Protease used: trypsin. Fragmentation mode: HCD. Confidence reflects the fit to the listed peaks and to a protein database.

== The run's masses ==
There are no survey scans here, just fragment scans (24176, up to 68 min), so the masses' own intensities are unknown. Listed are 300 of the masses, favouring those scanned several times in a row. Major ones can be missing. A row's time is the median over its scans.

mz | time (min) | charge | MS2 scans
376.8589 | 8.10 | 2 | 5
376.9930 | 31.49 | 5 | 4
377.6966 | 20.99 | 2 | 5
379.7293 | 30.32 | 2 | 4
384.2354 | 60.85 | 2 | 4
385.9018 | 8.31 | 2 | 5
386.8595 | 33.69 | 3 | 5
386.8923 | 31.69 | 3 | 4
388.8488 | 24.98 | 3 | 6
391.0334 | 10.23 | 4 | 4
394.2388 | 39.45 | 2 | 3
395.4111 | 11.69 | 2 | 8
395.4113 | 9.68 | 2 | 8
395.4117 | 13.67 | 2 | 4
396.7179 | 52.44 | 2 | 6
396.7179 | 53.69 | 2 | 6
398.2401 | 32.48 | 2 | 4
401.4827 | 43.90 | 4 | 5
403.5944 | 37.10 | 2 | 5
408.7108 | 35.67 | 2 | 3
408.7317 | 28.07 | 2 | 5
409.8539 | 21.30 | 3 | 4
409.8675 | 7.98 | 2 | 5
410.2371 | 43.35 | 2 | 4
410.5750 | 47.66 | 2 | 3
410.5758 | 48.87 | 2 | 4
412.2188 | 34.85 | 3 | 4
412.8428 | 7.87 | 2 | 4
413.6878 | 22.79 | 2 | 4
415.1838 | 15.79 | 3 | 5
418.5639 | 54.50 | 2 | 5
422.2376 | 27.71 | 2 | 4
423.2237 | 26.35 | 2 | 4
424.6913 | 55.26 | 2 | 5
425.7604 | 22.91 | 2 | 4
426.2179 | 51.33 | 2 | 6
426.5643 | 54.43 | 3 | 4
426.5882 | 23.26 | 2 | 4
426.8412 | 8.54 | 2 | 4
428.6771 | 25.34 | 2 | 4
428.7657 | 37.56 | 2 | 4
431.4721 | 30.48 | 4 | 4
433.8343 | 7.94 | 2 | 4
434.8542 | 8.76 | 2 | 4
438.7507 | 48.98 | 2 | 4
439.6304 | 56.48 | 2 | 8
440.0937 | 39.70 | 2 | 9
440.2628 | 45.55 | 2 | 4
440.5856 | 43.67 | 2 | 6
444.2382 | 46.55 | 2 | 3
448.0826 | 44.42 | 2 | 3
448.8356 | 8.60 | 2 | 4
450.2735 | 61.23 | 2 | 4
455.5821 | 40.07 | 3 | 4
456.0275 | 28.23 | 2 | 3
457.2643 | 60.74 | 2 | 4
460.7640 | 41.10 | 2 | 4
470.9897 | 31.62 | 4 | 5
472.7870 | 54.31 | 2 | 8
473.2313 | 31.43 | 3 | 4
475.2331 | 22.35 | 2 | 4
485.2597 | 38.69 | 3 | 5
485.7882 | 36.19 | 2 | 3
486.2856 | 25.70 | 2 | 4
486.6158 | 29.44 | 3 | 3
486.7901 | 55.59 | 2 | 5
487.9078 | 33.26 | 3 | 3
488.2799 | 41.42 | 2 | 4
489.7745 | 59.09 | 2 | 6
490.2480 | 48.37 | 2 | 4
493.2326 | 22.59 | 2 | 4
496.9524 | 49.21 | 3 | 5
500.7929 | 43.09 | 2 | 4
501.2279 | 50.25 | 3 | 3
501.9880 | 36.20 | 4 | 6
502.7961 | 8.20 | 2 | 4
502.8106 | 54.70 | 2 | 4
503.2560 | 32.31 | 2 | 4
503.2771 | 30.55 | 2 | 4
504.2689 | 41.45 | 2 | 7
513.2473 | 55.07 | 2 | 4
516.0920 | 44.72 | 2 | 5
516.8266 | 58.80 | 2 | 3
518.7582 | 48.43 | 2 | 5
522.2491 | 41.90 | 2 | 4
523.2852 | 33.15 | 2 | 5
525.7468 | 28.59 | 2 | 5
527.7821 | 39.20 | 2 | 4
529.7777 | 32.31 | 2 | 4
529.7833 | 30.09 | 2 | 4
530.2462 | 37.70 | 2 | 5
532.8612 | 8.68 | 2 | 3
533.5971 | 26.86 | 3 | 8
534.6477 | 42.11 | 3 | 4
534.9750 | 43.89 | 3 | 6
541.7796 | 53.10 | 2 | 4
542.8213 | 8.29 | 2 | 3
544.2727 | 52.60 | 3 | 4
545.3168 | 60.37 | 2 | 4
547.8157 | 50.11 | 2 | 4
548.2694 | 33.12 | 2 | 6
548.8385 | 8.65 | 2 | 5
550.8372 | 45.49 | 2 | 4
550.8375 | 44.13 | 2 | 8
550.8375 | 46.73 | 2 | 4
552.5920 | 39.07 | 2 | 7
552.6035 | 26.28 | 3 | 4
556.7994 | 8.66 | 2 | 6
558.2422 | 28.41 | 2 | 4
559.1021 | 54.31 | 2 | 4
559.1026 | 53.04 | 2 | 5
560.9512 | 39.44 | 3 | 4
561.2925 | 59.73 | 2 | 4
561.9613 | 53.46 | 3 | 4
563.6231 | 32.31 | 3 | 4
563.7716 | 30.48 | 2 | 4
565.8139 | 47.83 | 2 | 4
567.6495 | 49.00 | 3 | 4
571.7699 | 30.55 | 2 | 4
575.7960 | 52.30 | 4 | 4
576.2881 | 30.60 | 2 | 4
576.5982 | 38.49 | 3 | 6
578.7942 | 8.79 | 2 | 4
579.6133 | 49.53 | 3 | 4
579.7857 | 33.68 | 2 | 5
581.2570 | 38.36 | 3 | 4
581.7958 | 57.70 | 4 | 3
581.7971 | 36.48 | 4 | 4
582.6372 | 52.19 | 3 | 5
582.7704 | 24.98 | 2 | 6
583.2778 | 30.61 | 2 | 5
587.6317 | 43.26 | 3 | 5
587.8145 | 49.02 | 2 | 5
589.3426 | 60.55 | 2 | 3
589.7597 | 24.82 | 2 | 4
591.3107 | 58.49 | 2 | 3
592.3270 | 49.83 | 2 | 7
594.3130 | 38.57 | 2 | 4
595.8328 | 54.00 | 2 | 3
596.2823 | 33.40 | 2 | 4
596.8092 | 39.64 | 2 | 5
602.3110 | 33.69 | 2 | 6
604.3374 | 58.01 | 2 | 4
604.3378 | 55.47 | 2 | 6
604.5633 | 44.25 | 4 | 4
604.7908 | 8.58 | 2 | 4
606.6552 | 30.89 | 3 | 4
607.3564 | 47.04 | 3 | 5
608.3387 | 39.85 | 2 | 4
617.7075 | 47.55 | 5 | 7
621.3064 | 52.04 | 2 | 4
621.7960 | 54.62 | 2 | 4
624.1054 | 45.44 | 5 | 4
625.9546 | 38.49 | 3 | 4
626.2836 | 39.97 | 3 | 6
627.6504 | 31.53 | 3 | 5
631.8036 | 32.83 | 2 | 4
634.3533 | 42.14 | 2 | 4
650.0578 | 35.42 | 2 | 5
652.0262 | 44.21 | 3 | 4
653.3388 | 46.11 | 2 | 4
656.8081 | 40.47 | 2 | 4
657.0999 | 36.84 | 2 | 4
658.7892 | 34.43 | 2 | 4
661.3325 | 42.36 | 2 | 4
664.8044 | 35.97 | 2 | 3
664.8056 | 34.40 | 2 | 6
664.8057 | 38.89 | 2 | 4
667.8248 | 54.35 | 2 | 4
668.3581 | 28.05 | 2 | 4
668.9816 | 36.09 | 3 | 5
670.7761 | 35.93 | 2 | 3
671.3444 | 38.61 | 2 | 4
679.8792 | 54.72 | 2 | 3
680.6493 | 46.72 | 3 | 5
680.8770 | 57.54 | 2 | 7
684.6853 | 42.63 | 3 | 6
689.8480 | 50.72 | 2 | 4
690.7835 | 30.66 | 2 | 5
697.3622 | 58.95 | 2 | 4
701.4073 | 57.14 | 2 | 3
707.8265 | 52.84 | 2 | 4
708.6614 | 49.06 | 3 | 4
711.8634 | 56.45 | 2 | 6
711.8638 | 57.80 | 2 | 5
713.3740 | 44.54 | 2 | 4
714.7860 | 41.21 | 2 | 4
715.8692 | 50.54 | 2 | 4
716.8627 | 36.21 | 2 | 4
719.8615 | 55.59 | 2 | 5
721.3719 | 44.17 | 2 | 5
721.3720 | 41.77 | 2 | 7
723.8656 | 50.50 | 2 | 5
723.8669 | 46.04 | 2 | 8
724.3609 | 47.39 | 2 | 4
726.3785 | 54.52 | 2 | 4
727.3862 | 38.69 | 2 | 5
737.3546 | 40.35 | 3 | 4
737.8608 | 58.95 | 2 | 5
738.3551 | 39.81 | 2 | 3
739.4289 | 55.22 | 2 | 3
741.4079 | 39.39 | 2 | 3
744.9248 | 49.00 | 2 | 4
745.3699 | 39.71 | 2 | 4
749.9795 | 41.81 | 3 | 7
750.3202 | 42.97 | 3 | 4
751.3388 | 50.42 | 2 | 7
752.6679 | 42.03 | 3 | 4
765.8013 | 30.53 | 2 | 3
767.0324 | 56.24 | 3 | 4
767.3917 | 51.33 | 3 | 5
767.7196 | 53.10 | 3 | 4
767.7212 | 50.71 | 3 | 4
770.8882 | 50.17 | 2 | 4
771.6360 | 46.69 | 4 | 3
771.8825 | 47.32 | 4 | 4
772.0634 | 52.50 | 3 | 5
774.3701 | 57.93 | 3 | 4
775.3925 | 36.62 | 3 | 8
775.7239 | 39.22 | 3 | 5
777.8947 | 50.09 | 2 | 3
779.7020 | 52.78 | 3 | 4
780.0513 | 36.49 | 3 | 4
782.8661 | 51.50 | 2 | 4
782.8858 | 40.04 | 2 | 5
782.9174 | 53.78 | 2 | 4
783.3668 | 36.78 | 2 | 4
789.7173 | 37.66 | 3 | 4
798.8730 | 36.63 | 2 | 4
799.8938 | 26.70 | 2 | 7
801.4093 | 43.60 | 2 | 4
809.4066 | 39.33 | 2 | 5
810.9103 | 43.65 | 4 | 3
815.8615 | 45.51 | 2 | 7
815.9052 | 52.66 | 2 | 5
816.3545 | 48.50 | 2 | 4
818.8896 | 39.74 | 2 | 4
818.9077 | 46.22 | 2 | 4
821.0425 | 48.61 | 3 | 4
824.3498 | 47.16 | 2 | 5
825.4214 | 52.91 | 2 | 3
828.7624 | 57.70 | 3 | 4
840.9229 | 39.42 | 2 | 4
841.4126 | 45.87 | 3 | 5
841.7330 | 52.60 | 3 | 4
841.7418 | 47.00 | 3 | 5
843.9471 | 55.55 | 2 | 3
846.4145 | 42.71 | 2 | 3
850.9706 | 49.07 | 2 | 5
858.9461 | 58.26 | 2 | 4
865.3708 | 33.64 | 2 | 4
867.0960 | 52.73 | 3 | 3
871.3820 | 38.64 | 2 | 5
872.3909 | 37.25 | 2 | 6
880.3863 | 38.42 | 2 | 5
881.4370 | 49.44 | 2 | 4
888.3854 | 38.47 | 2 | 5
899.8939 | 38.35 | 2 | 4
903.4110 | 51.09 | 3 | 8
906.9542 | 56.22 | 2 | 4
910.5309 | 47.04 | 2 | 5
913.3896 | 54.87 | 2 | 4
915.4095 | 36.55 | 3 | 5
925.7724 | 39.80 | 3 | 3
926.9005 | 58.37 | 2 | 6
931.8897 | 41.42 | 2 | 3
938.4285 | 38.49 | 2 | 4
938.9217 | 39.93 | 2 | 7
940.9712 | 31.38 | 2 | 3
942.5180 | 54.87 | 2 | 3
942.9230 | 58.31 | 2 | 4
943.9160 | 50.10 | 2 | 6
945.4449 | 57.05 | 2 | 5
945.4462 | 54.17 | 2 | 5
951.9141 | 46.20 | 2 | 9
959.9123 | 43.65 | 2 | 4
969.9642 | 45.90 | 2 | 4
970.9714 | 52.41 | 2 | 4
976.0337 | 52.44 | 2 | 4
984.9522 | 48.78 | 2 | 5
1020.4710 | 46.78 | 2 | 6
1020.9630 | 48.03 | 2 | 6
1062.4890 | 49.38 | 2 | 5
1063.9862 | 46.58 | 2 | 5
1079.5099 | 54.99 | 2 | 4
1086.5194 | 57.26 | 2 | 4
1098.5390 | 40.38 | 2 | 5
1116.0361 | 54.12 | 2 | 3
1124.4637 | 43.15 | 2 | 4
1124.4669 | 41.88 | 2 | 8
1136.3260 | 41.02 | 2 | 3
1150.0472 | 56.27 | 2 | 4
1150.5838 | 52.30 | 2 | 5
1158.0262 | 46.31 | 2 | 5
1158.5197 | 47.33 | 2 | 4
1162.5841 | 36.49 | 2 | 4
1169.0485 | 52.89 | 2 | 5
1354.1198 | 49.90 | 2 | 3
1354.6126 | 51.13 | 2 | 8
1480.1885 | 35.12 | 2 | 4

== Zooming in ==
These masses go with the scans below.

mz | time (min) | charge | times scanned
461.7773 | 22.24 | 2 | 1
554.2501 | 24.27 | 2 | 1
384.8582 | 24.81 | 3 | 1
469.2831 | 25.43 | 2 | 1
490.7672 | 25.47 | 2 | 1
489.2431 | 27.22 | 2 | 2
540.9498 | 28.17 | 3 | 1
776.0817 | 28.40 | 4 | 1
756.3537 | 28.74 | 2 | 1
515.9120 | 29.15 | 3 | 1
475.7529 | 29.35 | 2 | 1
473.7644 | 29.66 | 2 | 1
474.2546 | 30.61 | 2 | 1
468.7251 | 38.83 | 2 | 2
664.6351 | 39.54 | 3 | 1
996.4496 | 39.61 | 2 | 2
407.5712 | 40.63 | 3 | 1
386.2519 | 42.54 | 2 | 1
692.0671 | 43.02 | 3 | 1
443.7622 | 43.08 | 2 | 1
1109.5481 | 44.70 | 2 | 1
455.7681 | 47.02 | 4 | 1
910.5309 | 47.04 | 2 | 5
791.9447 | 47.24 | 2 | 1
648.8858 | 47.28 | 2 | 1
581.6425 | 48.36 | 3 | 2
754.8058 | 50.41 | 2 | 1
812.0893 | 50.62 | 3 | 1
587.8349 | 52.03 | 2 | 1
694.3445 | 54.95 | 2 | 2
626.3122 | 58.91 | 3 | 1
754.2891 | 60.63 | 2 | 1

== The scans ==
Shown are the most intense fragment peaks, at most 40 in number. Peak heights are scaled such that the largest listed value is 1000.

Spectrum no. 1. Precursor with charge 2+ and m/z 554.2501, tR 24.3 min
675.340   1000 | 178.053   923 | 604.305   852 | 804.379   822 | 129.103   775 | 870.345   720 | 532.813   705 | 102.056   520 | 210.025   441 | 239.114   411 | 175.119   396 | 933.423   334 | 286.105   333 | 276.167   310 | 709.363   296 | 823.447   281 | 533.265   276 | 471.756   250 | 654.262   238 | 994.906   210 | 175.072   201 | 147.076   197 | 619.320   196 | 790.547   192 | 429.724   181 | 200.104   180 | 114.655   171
Best candidate: SSEEAAQETR
Reliability: 99%
Marked peaks: 102.056 -> E immonium; 147.076 -> a2; 175.072 -> b2; 175.119 -> y1; 200.104 -> int(AQ); 276.167 -> y2; 286.105 -> b3-H2O; 533.265 -> y4; 604.305 -> y5; 675.340 -> y6; 804.379 -> y7; 933.423 -> y8

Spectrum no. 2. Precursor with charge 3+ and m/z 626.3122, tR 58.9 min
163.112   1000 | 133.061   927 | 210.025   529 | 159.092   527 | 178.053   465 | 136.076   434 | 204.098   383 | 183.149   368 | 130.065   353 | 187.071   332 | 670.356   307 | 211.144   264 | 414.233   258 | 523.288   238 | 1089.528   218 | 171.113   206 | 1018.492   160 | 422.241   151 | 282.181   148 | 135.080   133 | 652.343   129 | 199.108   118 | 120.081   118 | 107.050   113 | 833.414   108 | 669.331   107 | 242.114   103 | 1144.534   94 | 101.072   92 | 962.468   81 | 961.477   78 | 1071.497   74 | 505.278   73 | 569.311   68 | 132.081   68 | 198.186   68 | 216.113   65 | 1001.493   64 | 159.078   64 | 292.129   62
Best candidate: TPPAGVFYQGWSATPIAN
Reliability: 99%
Marked peaks: 101.072 -> Q immonium; 120.081 -> F immonium; 133.061 -> y1; 136.076 -> Y immonium; 159.078 -> int(SA); 159.092 -> W immonium; 171.113 -> a2; 183.149 -> int(PI-CO); 187.071 -> y2-NH3; 199.108 -> b2; 204.098 -> y2; 211.144 -> int(PI); 282.181 -> int(PIA); 292.129 -> int(YQ); 414.233 -> y4; 422.241 -> int(PPAGV); 505.278 -> b6-H2O; 523.288 -> b6; 569.311 -> int(PPAGVF); 652.343 -> b7-H2O; 670.356 -> b7; 833.414 -> b8; 961.477 -> b9; 1018.492 -> b10

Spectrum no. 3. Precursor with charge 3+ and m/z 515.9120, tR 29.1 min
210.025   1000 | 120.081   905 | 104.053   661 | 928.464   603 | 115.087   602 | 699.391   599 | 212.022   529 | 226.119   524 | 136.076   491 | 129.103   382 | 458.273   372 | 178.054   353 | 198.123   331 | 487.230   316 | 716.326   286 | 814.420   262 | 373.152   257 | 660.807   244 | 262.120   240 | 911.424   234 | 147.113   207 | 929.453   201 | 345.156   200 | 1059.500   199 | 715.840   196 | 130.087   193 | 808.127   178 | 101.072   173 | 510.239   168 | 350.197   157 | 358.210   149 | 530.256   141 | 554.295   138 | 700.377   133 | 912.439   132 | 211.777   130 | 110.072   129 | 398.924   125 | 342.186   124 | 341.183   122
Best candidate: PQGGFMNDGQRPNK
Reliability: 99%
Marked peaks: 101.072 -> Q immonium; 104.053 -> M immonium; 120.081 -> F immonium; 129.103 -> y1-H2O; 130.087 -> y1-NH3; 147.113 -> y1; 198.123 -> a2; 226.119 -> b2; 262.120 -> int(GGF); 341.183 -> y3-NH3; 350.197 -> y6++; 358.210 -> y3; 487.230 -> b5; 510.239 -> parent-NH3+++; 530.256 -> y9++; 660.807 -> y12++; 699.391 -> y6; 715.840 -> y13-H2O++; 716.326 -> y13-NH3++; 814.420 -> y7; 911.424 -> y8-NH3; 928.464 -> y8; 1059.500 -> y9

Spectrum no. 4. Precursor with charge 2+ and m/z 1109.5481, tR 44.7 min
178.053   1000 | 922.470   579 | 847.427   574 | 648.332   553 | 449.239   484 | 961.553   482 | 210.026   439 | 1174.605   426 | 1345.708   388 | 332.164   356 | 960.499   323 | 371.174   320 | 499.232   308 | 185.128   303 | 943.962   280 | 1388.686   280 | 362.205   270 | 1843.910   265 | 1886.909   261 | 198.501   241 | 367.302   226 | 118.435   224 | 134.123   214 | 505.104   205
Best candidate: AIM(+15.99)PC(+57.02)IQ(+0.98)GRDVIAQAQSGTGK
Reliability: 90%
Marked peaks: 185.128 -> b2; 332.164 -> b3; 362.205 -> y4; 371.174 -> int(PC(+57.02)I); 449.239 -> y5; 648.332 -> y7; 847.427 -> y9; 943.962 -> y18++; 960.499 -> y10; 1174.605 -> y12

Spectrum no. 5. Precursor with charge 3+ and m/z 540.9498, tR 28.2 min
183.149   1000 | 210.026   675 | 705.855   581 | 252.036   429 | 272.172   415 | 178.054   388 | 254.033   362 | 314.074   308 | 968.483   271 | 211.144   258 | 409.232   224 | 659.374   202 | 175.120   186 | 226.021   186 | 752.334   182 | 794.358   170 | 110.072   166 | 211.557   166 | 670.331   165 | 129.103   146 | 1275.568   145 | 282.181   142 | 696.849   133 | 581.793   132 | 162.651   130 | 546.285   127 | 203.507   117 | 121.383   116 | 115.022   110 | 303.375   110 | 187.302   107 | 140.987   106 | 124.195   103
Best candidate: PIANGSLGHDIHHPR
Reliability: 99%
Marked peaks: 110.072 -> H immonium; 175.120 -> y1; 183.149 -> a2; 211.144 -> b2; 272.172 -> y2; 282.181 -> b3; 409.232 -> y3; 546.285 -> y4; 659.374 -> y5; 670.331 -> y12++; 696.849 -> y13-H2O++; 705.855 -> y13++; 968.483 -> y8

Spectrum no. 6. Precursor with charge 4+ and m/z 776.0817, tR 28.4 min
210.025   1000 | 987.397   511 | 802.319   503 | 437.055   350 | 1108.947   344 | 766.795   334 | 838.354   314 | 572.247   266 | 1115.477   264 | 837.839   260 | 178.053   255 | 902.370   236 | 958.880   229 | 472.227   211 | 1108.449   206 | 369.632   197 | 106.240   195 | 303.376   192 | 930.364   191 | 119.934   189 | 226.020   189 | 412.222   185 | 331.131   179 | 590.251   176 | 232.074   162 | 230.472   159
Best candidate: VTC(+57.02)ASAPAQGGGAGGGGAAASDAGDAAHC(+57.02)DDDRK
Reliability: 60%
Marked peaks: 572.247 -> b6-H2O; 590.251 -> b6; 766.795 -> y14++; 802.319 -> y15++; 837.839 -> y16++; 930.364 -> y19++; 958.880 -> y20++; 987.397 -> y21++; 1108.449 -> y25++; 1108.947 -> y25++ isotope

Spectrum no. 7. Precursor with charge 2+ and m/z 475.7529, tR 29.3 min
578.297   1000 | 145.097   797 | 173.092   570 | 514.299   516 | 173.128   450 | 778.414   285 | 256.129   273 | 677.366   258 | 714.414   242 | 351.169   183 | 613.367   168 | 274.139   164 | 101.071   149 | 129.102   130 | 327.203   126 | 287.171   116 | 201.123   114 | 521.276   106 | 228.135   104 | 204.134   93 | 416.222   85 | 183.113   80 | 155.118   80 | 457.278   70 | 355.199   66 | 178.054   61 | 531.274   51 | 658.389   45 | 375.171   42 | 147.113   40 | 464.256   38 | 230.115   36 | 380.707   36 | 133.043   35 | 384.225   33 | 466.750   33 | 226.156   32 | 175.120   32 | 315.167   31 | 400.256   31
Best candidate: TATVGGIM(+15.99)GK
Reliability: 99%
Marked peaks: 129.102 -> y1-H2O; 145.097 -> a2; 147.113 -> y1; 173.092 -> b2; 173.128 -> int(TV-CO); 183.113 -> int(TV-H2O); 201.123 -> int(TV); 204.134 -> y2; 228.135 -> int(GGI); 256.129 -> b3-H2O; 274.139 -> b3; 287.171 -> y3-CH4SO; 315.167 -> int(TVGG); 327.203 -> int(VGGI); 351.169 -> y3; 355.199 -> b4-H2O; 375.171 -> int(GGIM(+15.99)); 380.707 -> y8-H2O++; 400.256 -> y4-CH4SO; 416.222 -> y9-H2O++; 457.278 -> y5-CH4SO; 464.256 -> y4; 466.750 -> parent-H2O++; 514.299 -> y6-CH4SO; 521.276 -> y5; 578.297 -> y6; 613.367 -> y7-CH4SO; 677.366 -> y7; 714.414 -> y8-CH4SO; 778.414 -> y8

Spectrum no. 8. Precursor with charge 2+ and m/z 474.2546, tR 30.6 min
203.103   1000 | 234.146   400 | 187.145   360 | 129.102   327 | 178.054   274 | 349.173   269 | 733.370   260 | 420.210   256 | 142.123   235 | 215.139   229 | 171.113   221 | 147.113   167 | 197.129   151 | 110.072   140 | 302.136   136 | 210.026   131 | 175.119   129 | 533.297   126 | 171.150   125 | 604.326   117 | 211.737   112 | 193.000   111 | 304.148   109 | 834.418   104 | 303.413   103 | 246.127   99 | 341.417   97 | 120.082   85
Best candidate: LTEAIAN(+0.98)SK
Reliability: 99%
Marked peaks: 129.102 -> y1-H2O; 147.113 -> y1; 187.145 -> a2; 197.129 -> b2-H2O; 215.139 -> b2; 234.146 -> y2; 302.136 -> int(TEA); 349.173 -> y3; 420.210 -> y4; 533.297 -> y5; 604.326 -> y6; 733.370 -> y7; 834.418 -> y8

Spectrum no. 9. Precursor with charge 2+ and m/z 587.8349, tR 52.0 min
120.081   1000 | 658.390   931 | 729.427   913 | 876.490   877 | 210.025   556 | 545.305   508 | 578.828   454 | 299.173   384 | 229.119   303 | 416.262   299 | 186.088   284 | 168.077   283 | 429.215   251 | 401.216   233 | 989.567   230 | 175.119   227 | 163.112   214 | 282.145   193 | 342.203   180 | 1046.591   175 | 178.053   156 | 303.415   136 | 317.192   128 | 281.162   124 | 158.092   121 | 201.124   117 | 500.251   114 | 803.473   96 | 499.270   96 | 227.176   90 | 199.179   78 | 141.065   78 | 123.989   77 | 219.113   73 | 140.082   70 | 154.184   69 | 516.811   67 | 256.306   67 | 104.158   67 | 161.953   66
Best candidate: QGLFALEVAAR
Reliability: 99%
Marked peaks: 120.081 -> F immonium; 158.092 -> a2; 168.077 -> b2-H2O; 175.119 -> y1; 186.088 -> b2; 201.124 -> int(EV-CO); 219.113 -> int(FA); 229.119 -> int(EV); 281.162 -> b3-H2O; 282.145 -> b3-NH3; 299.173 -> b3; 317.192 -> y3; 342.203 -> int(LEV); 416.262 -> y4; 429.215 -> b4-NH3; 499.270 -> b5-H2O; 500.251 -> b5-NH3; 545.305 -> y5; 578.828 -> parent-H2O++; 658.390 -> y6; 729.427 -> y7; 876.490 -> y8; 989.567 -> y9; 1046.591 -> y10

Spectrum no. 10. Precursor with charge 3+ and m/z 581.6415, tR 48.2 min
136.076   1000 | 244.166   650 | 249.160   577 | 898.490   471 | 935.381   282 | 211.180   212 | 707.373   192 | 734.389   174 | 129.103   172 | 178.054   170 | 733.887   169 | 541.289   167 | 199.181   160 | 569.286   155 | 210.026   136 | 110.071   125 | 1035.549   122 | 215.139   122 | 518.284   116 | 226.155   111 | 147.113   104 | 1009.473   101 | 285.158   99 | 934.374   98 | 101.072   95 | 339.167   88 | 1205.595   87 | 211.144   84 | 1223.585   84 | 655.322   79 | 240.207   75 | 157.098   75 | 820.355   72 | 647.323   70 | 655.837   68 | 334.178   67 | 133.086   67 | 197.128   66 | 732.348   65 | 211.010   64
Best candidate: LYGVQFHPEVDLTPK
Reliability: 99%
Marked peaks: 101.072 -> Q immonium; 110.071 -> H immonium; 129.103 -> y1-H2O; 136.076 -> Y immonium; 147.113 -> y1; 157.098 -> int(GV); 197.128 -> int(LT-H2O); 215.139 -> int(LT); 226.155 -> y2-H2O; 244.166 -> y2; 249.160 -> a2; 285.158 -> int(GVQ); 334.178 -> b3; 518.284 -> y9++; 647.323 -> y11-NH3++; 655.837 -> y11++; 733.887 -> y13++; 734.389 -> y13++ isotope; 898.490 -> y8; 1035.549 -> y9

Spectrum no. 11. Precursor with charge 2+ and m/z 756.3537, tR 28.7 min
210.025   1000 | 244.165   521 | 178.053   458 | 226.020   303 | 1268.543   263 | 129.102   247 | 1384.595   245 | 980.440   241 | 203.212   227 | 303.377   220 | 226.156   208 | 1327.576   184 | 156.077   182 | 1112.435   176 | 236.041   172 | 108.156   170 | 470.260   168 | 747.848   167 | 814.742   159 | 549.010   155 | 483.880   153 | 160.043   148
Best candidate: KGLTQC(+57.02)YEC(+57.02)QPK
Reliability: 90%
Marked peaks: 129.102 -> y1-H2O; 226.156 -> y2-H2O; 244.165 -> y2; 747.848 -> parent-NH3++; 980.440 -> b8; 1112.435 -> y8; 1268.543 -> b10

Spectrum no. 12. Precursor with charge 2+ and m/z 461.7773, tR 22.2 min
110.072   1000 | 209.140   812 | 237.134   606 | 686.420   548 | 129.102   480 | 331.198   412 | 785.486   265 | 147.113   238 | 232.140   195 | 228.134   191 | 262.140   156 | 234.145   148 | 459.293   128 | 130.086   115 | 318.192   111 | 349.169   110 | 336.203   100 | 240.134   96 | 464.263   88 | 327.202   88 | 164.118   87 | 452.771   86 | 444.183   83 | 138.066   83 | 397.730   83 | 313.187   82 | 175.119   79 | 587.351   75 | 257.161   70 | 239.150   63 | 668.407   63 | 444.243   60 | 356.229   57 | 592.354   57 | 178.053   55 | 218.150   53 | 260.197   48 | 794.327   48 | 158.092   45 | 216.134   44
Best candidate: HVVQKPSK
Reliability: 99%
Marked peaks: 110.072 -> H immonium; 129.102 -> y1-H2O; 130.086 -> y1-NH3; 147.113 -> y1; 209.140 -> a2; 216.134 -> y2-H2O; 228.134 -> int(VQ); 234.145 -> y2; 237.134 -> b2; 257.161 -> int(QK); 313.187 -> y3-H2O; 318.192 -> b3-H2O; 327.202 -> int(VVQ); 331.198 -> y3; 336.203 -> b3; 356.229 -> int(VQK); 452.771 -> parent-H2O++; 459.293 -> y4; 464.263 -> b4; 587.351 -> y5; 592.354 -> b5; 668.407 -> y6-H2O; 686.420 -> y6; 785.486 -> y7

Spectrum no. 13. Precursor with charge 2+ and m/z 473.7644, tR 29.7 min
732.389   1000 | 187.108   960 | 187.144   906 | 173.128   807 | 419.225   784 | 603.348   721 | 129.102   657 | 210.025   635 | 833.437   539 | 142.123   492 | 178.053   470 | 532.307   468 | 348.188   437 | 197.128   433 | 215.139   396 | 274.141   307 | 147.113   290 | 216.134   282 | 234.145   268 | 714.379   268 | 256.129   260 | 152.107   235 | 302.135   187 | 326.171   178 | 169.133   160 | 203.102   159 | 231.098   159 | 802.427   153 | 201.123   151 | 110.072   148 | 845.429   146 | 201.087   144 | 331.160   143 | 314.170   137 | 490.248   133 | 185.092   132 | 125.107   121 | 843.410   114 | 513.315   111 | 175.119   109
Against scan 8, this peptide measures about 0.98 Da lighter. Recurring here: scan 8's b2, y1 and y2. Shifted by that mass: that scan's y3 to 348.188, y4 to 419.225, y5 to 532.307, y6 to 603.348, y7 to 732.389.
Best candidate: LTEAIANSK
Reliability: 99%
Marked peaks: 129.102 -> y1-H2O; 147.113 -> y1; 187.144 -> a2; 197.128 -> b2-H2O; 201.087 -> int(EA); 203.102 -> int(TE-CO); 215.139 -> b2; 216.134 -> y2-H2O; 231.098 -> int(TE); 234.145 -> y2; 302.135 -> int(TEA); 314.170 -> int(EAI); 326.171 -> b3-H2O; 331.160 -> y3-NH3; 348.188 -> y3; 419.225 -> y4; 532.307 -> y5; 603.348 -> y6; 714.379 -> y7-H2O; 732.389 -> y7; 833.437 -> y8

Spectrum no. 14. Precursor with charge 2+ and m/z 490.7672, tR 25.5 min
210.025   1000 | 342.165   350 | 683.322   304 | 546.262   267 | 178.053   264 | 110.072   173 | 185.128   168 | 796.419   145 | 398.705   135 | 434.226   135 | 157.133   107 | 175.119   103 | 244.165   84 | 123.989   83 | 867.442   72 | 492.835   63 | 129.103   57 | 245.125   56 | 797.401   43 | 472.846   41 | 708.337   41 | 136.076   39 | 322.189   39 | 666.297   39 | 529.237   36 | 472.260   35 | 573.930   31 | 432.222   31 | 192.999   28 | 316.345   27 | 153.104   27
Best candidate: IALHNQER
Reliability: 99%
Marked peaks: 110.072 -> H immonium; 157.133 -> a2; 175.119 -> y1; 185.128 -> b2; 322.189 -> int(ALH); 342.165 -> y5++; 398.705 -> y6++; 432.222 -> y3; 434.226 -> y7++; 529.237 -> y4-NH3; 546.262 -> y4; 666.297 -> y5-NH3; 683.322 -> y5; 867.442 -> y7

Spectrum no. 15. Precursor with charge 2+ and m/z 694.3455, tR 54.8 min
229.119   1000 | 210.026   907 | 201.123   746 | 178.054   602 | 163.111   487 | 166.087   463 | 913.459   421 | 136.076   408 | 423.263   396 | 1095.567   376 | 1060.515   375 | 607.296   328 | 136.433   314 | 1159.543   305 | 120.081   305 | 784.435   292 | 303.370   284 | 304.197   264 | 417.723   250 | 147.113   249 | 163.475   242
Best candidate: VEVM(+15.99)EFVDYLK
Reliability: 99%
Marked peaks: 120.081 -> F immonium; 136.076 -> Y immonium; 147.113 -> y1; 201.123 -> a2; 229.119 -> b2; 423.263 -> y3; 784.435 -> y6; 913.459 -> y7; 1060.515 -> y8

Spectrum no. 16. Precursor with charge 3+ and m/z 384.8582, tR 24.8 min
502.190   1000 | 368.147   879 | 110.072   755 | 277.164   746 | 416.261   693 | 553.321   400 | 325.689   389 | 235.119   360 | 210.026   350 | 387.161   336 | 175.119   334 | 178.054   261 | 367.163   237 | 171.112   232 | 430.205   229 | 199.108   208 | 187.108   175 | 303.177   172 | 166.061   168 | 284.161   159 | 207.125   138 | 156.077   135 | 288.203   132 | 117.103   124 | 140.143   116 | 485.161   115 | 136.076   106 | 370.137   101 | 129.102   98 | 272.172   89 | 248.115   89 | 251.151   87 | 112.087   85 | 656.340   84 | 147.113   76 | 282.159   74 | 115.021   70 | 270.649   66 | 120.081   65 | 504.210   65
Best candidate: RDDDPHLQR with an M+1 precursor
Reliability: 99%
Marked peaks: 110.072 -> H immonium; 112.087 -> R-NH3 immonium; 175.119 -> y1; 207.125 -> int(PH-CO); 235.119 -> int(PH); 251.151 -> int(HL); 277.164 -> y4++; 303.177 -> y2; 325.689 -> y5++; 370.137 -> b3-NH3; 387.161 -> b3; 416.261 -> y3; 485.161 -> b4-NH3; 502.190 -> b4; 553.321 -> y4

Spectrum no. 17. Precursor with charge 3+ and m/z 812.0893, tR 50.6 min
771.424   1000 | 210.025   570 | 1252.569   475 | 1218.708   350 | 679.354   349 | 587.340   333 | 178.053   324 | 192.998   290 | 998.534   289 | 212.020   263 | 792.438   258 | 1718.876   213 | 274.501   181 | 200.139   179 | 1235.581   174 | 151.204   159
Best candidate: THLNNVLSDEEIANLPSPITEK
Reliability: 90%
Marked peaks: 587.340 -> y5; 679.354 -> b6; 771.424 -> y7; 792.438 -> b7; 998.534 -> y9; 1252.569 -> b11

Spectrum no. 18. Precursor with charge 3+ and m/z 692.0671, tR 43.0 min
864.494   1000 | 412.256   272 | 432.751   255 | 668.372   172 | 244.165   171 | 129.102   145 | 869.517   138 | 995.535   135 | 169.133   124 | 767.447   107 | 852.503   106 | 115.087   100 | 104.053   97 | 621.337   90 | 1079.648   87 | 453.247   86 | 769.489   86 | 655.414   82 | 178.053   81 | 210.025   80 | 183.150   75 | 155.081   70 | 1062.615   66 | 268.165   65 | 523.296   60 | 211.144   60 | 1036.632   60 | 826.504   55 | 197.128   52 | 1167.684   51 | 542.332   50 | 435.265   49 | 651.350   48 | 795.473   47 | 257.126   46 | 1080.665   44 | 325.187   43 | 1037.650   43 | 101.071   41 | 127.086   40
Best candidate: KLATQLR(+0.98)GPLMPVQQPAPK
Reliability: 90%
Marked peaks: 101.071 -> Q immonium; 104.053 -> M immonium; 127.086 -> int(GP-CO); 129.102 -> y1-H2O; 155.081 -> int(GP); 169.133 -> int(PV-CO); 183.150 -> int(PL-CO); 197.128 -> int(PV); 211.144 -> int(PL); 244.165 -> y2; 257.126 -> int(QQ); 268.165 -> int(GPL); 325.187 -> int(PVQ); 412.256 -> y4; 432.751 -> y8++; 435.265 -> b8++; 453.247 -> int(PVQQ); 542.332 -> b5; 621.337 -> int(PVQQPA); 651.350 -> y6-NH3; 655.414 -> b6; 668.372 -> y6; 767.447 -> y7; 795.473 -> b7-NH3; 852.503 -> b8-NH3; 864.494 -> y8; 869.517 -> b8; 995.535 -> y9; 1079.648 -> b10

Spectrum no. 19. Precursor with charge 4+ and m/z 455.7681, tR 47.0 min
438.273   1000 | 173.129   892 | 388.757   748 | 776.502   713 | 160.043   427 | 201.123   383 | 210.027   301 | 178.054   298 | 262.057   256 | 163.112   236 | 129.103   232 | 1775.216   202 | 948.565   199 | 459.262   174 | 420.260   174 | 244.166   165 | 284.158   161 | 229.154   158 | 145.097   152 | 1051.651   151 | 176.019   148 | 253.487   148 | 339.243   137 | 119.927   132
Best candidate: LSSDGVLSITAPLKPPPK
Reliability: 60%
Marked peaks: 129.103 -> y1-H2O; 173.129 -> a2; 201.123 -> b2; 244.166 -> y2; 339.243 -> int(PLK); 388.757 -> y7++; 420.260 -> y4-H2O; 438.273 -> y4; 776.502 -> y7

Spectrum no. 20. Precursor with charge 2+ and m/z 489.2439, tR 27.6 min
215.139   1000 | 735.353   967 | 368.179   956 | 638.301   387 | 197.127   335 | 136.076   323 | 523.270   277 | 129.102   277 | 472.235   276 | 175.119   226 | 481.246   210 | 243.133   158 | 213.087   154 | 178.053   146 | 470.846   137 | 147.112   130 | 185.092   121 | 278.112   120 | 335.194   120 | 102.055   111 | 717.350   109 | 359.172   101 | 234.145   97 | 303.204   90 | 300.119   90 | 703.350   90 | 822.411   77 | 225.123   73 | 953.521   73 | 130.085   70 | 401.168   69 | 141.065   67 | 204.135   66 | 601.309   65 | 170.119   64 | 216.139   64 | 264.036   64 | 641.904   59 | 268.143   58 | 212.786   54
Best candidate: ELPDSTTSK
Reliability: 95%
Marked peaks: 102.055 -> a1; 129.102 -> y1-H2O; 130.085 -> y1-NH3; 147.112 -> y1; 185.092 -> int(PD-CO); 213.087 -> int(PD); 215.139 -> a2; 225.123 -> b2-H2O; 234.145 -> y2; 243.133 -> b2; 300.119 -> int(PDS); 335.194 -> y3; 359.172 -> y7-H2O++; 368.179 -> y7++; 401.168 -> int(PDST); 523.270 -> y5; 638.301 -> y6; 717.350 -> y7-H2O; 735.353 -> y7

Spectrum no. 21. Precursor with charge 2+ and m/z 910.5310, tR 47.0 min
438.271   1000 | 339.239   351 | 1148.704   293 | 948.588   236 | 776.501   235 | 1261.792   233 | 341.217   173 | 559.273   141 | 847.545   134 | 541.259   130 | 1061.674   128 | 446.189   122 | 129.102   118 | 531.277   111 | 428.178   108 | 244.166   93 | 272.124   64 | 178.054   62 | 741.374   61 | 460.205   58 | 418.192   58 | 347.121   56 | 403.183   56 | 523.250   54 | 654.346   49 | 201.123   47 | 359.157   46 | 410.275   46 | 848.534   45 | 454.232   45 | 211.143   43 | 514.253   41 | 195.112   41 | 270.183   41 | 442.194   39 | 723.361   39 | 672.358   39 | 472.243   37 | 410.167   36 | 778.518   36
Best candidate: LSSDGVLSITAPLKPPPK
Reliability: 99%
Marked peaks: 129.102 -> y1-H2O; 195.112 -> int(PP); 201.123 -> b2; 211.143 -> int(PL); 244.166 -> y2; 270.183 -> int(GVL); 272.124 -> int(DGV); 339.239 -> int(PLK); 341.217 -> y3; 347.121 -> int(SSDG); 359.157 -> int(SDGV); 403.183 -> b4; 410.275 -> int(APLK); 438.271 -> y4; 442.194 -> b5-H2O; 460.205 -> b5; 531.277 -> a6; 541.259 -> b6-H2O; 559.273 -> b6; 654.346 -> b7-H2O; 672.358 -> b7; 741.374 -> b8-H2O; 776.501 -> y7; 847.545 -> y8; 948.588 -> y9; 1061.674 -> y10; 1148.704 -> y11; 1261.792 -> y12

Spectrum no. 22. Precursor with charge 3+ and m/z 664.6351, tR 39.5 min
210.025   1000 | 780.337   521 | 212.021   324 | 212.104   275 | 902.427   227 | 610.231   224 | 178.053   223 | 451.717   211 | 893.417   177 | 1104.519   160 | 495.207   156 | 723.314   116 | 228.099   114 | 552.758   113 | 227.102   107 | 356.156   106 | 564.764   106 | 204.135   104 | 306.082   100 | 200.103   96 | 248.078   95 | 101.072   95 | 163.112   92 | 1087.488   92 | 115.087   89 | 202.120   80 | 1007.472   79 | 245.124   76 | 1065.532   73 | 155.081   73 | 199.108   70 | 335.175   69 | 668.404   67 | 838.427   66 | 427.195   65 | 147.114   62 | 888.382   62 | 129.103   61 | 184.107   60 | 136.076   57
Best candidate: SRQASEN(+0.98)NPNLGIDC(+57.02)MGK
Reliability: 35%
Could also be: SRQASENN(+0.98)PNLGIDC(+57.02)MGK (30%); SRQ(+0.98)ASENNPNLGIDC(+57.02)MGK (25%)
Marked peaks for the leading candidate: 101.072 -> Q immonium; 129.103 -> y1-H2O; 147.114 -> y1; 204.135 -> y2; 335.175 -> y3; 495.207 -> y4; 552.758 -> y10++; 610.231 -> y5; 723.314 -> y6; 780.337 -> y7; 888.382 -> b8; 893.417 -> y8; 1007.472 -> y9; 1087.488 -> y10-NH3; 1104.519 -> y10

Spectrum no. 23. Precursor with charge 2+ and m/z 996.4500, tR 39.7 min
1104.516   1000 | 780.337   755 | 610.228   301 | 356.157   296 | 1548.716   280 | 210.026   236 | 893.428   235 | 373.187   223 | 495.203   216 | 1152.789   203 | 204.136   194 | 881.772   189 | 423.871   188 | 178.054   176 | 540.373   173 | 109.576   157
Best candidate: SRQASENN(+0.98)PNLGIDC(+57.02)MGK
Reliability: 40%
Could also be: SRQ(+0.98)ASENNPNLGIDC(+57.02)MGK (25%); SRQASEN(+0.98)NPNLGIDC(+57.02)MGK (20%)
Marked peaks for the leading candidate: 204.136 -> y2; 495.203 -> y4; 610.228 -> y5; 780.337 -> y7; 893.428 -> y8; 1104.516 -> y10

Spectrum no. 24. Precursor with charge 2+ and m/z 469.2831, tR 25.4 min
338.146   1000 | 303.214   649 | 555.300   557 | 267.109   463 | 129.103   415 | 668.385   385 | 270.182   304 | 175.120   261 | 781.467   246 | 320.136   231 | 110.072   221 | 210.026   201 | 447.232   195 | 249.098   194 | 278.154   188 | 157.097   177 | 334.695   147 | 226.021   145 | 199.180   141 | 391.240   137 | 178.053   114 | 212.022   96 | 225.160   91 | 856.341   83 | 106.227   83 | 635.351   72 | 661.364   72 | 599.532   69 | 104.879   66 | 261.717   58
Best candidate: GVLIHDKR
Reliability: 99%
Marked peaks: 110.072 -> H immonium; 129.103 -> a2; 157.097 -> b2; 175.120 -> y1; 270.182 -> b3; 278.154 -> y4++; 303.214 -> y2; 334.695 -> y5++; 391.240 -> y6++; 555.300 -> y4; 635.351 -> b6; 668.385 -> y5; 781.467 -> y6

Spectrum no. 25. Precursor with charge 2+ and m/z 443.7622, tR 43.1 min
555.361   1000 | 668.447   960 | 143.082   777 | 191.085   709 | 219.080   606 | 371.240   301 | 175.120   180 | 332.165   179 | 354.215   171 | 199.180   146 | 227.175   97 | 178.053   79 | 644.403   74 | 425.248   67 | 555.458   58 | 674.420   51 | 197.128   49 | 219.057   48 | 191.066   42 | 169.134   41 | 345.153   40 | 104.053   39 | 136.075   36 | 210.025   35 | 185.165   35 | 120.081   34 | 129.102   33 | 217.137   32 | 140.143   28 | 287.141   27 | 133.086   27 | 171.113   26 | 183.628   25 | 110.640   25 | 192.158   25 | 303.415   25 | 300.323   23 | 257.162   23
Best candidate: SMLLAPVR
Reliability: 95%
Marked peaks: 104.053 -> M immonium; 169.134 -> int(PV-CO); 175.120 -> y1; 191.085 -> a2; 197.128 -> int(PV); 199.180 -> int(LL-CO); 219.080 -> b2; 227.175 -> int(LL); 257.162 -> y2-NH3; 332.165 -> b3; 354.215 -> y3-NH3; 371.240 -> y3; 425.248 -> y4-NH3; 555.361 -> y5; 668.447 -> y6

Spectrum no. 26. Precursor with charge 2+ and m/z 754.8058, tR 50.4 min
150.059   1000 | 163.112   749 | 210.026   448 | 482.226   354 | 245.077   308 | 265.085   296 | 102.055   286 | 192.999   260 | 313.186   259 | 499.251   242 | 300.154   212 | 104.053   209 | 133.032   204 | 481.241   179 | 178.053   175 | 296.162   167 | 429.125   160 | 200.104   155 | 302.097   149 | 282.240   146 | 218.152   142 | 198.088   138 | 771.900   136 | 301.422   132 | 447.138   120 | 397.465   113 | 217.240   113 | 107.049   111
Best candidate: QALADIEDSDEGDM
Reliability: 90%
Marked peaks: 102.055 -> E immonium; 104.053 -> M immonium; 150.059 -> y1; 200.104 -> b2; 245.077 -> int(ED); 265.085 -> y2; 296.162 -> b3-NH3; 300.154 -> int(LAD); 302.097 -> int(DEG); 313.186 -> b3; 447.138 -> int(EDSD); 481.241 -> b5-H2O; 482.226 -> b5-NH3; 499.251 -> b5

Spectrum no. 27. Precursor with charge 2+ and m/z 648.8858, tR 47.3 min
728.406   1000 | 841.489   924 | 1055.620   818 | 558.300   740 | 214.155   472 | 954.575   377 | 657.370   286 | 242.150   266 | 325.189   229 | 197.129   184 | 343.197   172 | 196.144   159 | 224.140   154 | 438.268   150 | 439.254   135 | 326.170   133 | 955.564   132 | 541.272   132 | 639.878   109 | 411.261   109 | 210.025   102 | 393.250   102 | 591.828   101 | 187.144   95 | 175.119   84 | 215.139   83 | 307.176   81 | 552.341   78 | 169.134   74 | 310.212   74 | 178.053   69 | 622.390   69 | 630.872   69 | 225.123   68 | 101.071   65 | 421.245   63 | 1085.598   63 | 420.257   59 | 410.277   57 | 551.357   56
Best candidate: QLTIIAVPQASR
Reliability: 99%
Marked peaks: 101.071 -> a1; 169.134 -> int(VP-CO); 175.119 -> y1; 187.144 -> int(LT-CO); 197.129 -> int(VP); 214.155 -> a2; 215.139 -> int(LT); 224.140 -> b2-H2O; 225.123 -> b2-NH3; 242.150 -> b2; 325.189 -> b3-H2O; 326.170 -> b3-NH3; 343.197 -> b3; 421.245 -> y8++; 438.268 -> b4-H2O; 439.254 -> b4-NH3; 541.272 -> y5-NH3; 551.357 -> b5-H2O; 552.341 -> b5-NH3; 558.300 -> y5; 622.390 -> b6-H2O; 639.878 -> parent-H2O++; 657.370 -> y6; 728.406 -> y7; 841.489 -> y8; 954.575 -> y9; 1055.620 -> y10

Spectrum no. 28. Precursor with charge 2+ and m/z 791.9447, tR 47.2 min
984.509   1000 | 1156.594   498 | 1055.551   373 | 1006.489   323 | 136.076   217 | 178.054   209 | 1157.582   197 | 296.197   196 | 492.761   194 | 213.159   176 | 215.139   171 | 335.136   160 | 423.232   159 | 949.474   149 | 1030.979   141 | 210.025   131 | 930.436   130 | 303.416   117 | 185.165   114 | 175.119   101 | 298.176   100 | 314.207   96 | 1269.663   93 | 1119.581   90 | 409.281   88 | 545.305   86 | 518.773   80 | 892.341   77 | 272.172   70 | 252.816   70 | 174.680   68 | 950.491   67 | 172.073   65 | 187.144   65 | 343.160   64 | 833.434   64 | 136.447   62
Best candidate: VLTITAPVQDQELR
Reliability: 99%
Marked peaks: 175.119 -> y1; 185.165 -> a2; 187.144 -> int(LT-CO); 213.159 -> b2; 215.139 -> int(LT); 296.197 -> b3-H2O; 314.207 -> b3; 343.160 -> int(VQD); 409.281 -> b4-H2O; 492.761 -> y8++; 545.305 -> y4; 984.509 -> y8; 1055.551 -> y9; 1156.594 -> y10; 1269.663 -> y11

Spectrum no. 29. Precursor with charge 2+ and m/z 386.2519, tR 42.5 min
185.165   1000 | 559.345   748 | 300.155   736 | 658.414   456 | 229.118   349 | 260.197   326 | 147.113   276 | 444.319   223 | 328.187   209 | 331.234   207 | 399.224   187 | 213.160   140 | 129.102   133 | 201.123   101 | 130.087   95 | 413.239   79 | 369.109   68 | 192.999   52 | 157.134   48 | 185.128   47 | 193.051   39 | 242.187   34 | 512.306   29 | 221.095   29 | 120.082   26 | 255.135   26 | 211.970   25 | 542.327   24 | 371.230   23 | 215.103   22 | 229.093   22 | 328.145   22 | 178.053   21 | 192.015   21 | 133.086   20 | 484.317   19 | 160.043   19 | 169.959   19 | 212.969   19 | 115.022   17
Best candidate: LVDLAIK
Reliability: 99%
Marked peaks: 129.102 -> y1-H2O; 130.087 -> y1-NH3; 147.113 -> y1; 157.134 -> int(LA-CO); 185.128 -> int(LA); 185.165 -> a2; 201.123 -> int(DL-CO); 213.160 -> b2; 215.103 -> int(VD); 229.118 -> int(DL); 242.187 -> y2-H2O; 260.197 -> y2; 300.155 -> int(DLA); 328.187 -> b3; 331.234 -> y3; 399.224 -> int(VDLA); 413.239 -> int(DLAI); 444.319 -> y4; 484.317 -> a5; 512.306 -> b5; 559.345 -> y5; 658.414 -> y6

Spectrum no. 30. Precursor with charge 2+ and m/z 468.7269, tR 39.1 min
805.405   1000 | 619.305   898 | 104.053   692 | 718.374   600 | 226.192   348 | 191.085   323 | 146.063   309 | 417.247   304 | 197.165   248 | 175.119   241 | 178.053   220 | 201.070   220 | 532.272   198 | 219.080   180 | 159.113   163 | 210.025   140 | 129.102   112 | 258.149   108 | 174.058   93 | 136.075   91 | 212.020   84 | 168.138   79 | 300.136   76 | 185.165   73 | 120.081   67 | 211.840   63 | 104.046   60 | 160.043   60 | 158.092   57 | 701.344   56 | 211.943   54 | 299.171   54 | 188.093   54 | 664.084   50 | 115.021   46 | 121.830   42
Best candidate: MSVSDLER
Reliability: 99%
Marked peaks: 104.053 -> M immonium; 158.092 -> y1-NH3; 175.119 -> y1; 191.085 -> a2; 201.070 -> b2-H2O; 219.080 -> b2; 300.136 -> b3-H2O; 417.247 -> y3; 532.272 -> y4; 619.305 -> y5; 701.344 -> y6-NH3; 718.374 -> y6; 805.405 -> y7

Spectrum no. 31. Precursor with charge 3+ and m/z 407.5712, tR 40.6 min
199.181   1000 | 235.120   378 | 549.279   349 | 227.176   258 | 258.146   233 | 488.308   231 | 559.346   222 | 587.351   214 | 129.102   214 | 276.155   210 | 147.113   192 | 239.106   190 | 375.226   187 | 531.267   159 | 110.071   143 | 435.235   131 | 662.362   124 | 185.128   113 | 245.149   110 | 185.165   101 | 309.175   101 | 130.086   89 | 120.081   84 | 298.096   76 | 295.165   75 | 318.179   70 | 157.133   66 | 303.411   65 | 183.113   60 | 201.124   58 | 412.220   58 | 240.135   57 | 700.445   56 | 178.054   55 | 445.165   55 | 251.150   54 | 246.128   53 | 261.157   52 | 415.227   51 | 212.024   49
Best candidate: HPSLNIALVEK
Reliability: 99%
Marked peaks: 110.071 -> H immonium; 129.102 -> y1-H2O; 130.086 -> y1-NH3; 147.113 -> y1; 157.133 -> int(IA-CO); 183.113 -> int(SL-H2O); 185.128 -> int(IA); 201.124 -> int(SL); 235.120 -> b2; 258.146 -> y2-H2O; 276.155 -> y2; 375.226 -> y3; 412.220 -> int(PSLN); 435.235 -> b4; 488.308 -> y4; 531.267 -> b5-H2O; 549.279 -> b5; 559.346 -> y5; 662.362 -> b6

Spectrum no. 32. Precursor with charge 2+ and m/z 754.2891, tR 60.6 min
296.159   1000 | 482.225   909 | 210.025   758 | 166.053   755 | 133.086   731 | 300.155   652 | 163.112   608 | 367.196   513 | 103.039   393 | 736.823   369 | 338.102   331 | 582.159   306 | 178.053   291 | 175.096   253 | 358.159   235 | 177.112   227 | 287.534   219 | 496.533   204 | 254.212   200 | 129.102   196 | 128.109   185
Best candidate: (-17.03)-QALADIEDSDEGDM(+15.99)
Reliability: 90%
Marked peaks: 166.053 -> y1; 296.159 -> b3; 300.155 -> int(LAD); 338.102 -> y3; 358.159 -> int(DIE); 367.196 -> b4; 482.225 -> b5

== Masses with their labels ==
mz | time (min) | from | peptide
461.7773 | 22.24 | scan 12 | HVVQKPSK
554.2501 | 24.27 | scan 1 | SSEEAAQETR
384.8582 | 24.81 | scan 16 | RDDDPHLQR with an M+1 precursor
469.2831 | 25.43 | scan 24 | GVLIHDKR
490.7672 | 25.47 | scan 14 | IALHNQER
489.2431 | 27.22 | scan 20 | ELPDSTTSK
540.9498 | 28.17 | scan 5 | PIANGSLGHDIHHPR
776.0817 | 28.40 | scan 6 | VTC(+57.02)ASAPAQGGGAGGGGAAASDAGDAAHC(+57.02)DDDRK (uncertain)
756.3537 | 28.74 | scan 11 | KGLTQC(+57.02)YEC(+57.02)QPK
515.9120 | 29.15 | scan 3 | PQGGFMNDGQRPNK
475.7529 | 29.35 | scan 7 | TATVGGIM(+15.99)GK
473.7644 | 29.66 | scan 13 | LTEAIANSK
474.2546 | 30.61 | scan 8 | LTEAIAN(+0.98)SK
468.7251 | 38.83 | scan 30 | MSVSDLER
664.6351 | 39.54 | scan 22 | SRQASEN(+0.98)NPNLGIDC(+57.02)MGK (uncertain)
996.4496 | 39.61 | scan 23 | SRQASENN(+0.98)PNLGIDC(+57.02)MGK (uncertain)
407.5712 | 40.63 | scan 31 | HPSLNIALVEK
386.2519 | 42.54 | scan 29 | LVDLAIK
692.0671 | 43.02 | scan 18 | KLATQLR(+0.98)GPLMPVQQPAPK
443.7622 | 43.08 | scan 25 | SMLLAPVR
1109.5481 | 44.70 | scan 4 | AIM(+15.99)PC(+57.02)IQ(+0.98)GRDVIAQAQSGTGK
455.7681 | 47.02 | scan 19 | LSSDGVLSITAPLKPPPK (uncertain)
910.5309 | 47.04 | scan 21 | LSSDGVLSITAPLKPPPK
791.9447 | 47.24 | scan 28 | VLTITAPVQDQELR
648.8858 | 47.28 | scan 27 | QLTIIAVPQASR
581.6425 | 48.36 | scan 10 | LYGVQFHPEVDLTPK
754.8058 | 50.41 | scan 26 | QALADIEDSDEGDM
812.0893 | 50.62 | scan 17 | THLNNVLSDEEIANLPSPITEK
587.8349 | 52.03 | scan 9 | QGLFALEVAAR
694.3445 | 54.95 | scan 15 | VEVM(+15.99)EFVDYLK
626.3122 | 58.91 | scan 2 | TPPAGVFYQGWSATPIAN
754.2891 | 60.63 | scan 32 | (-17.03)-QALADIEDSDEGDM(+15.99)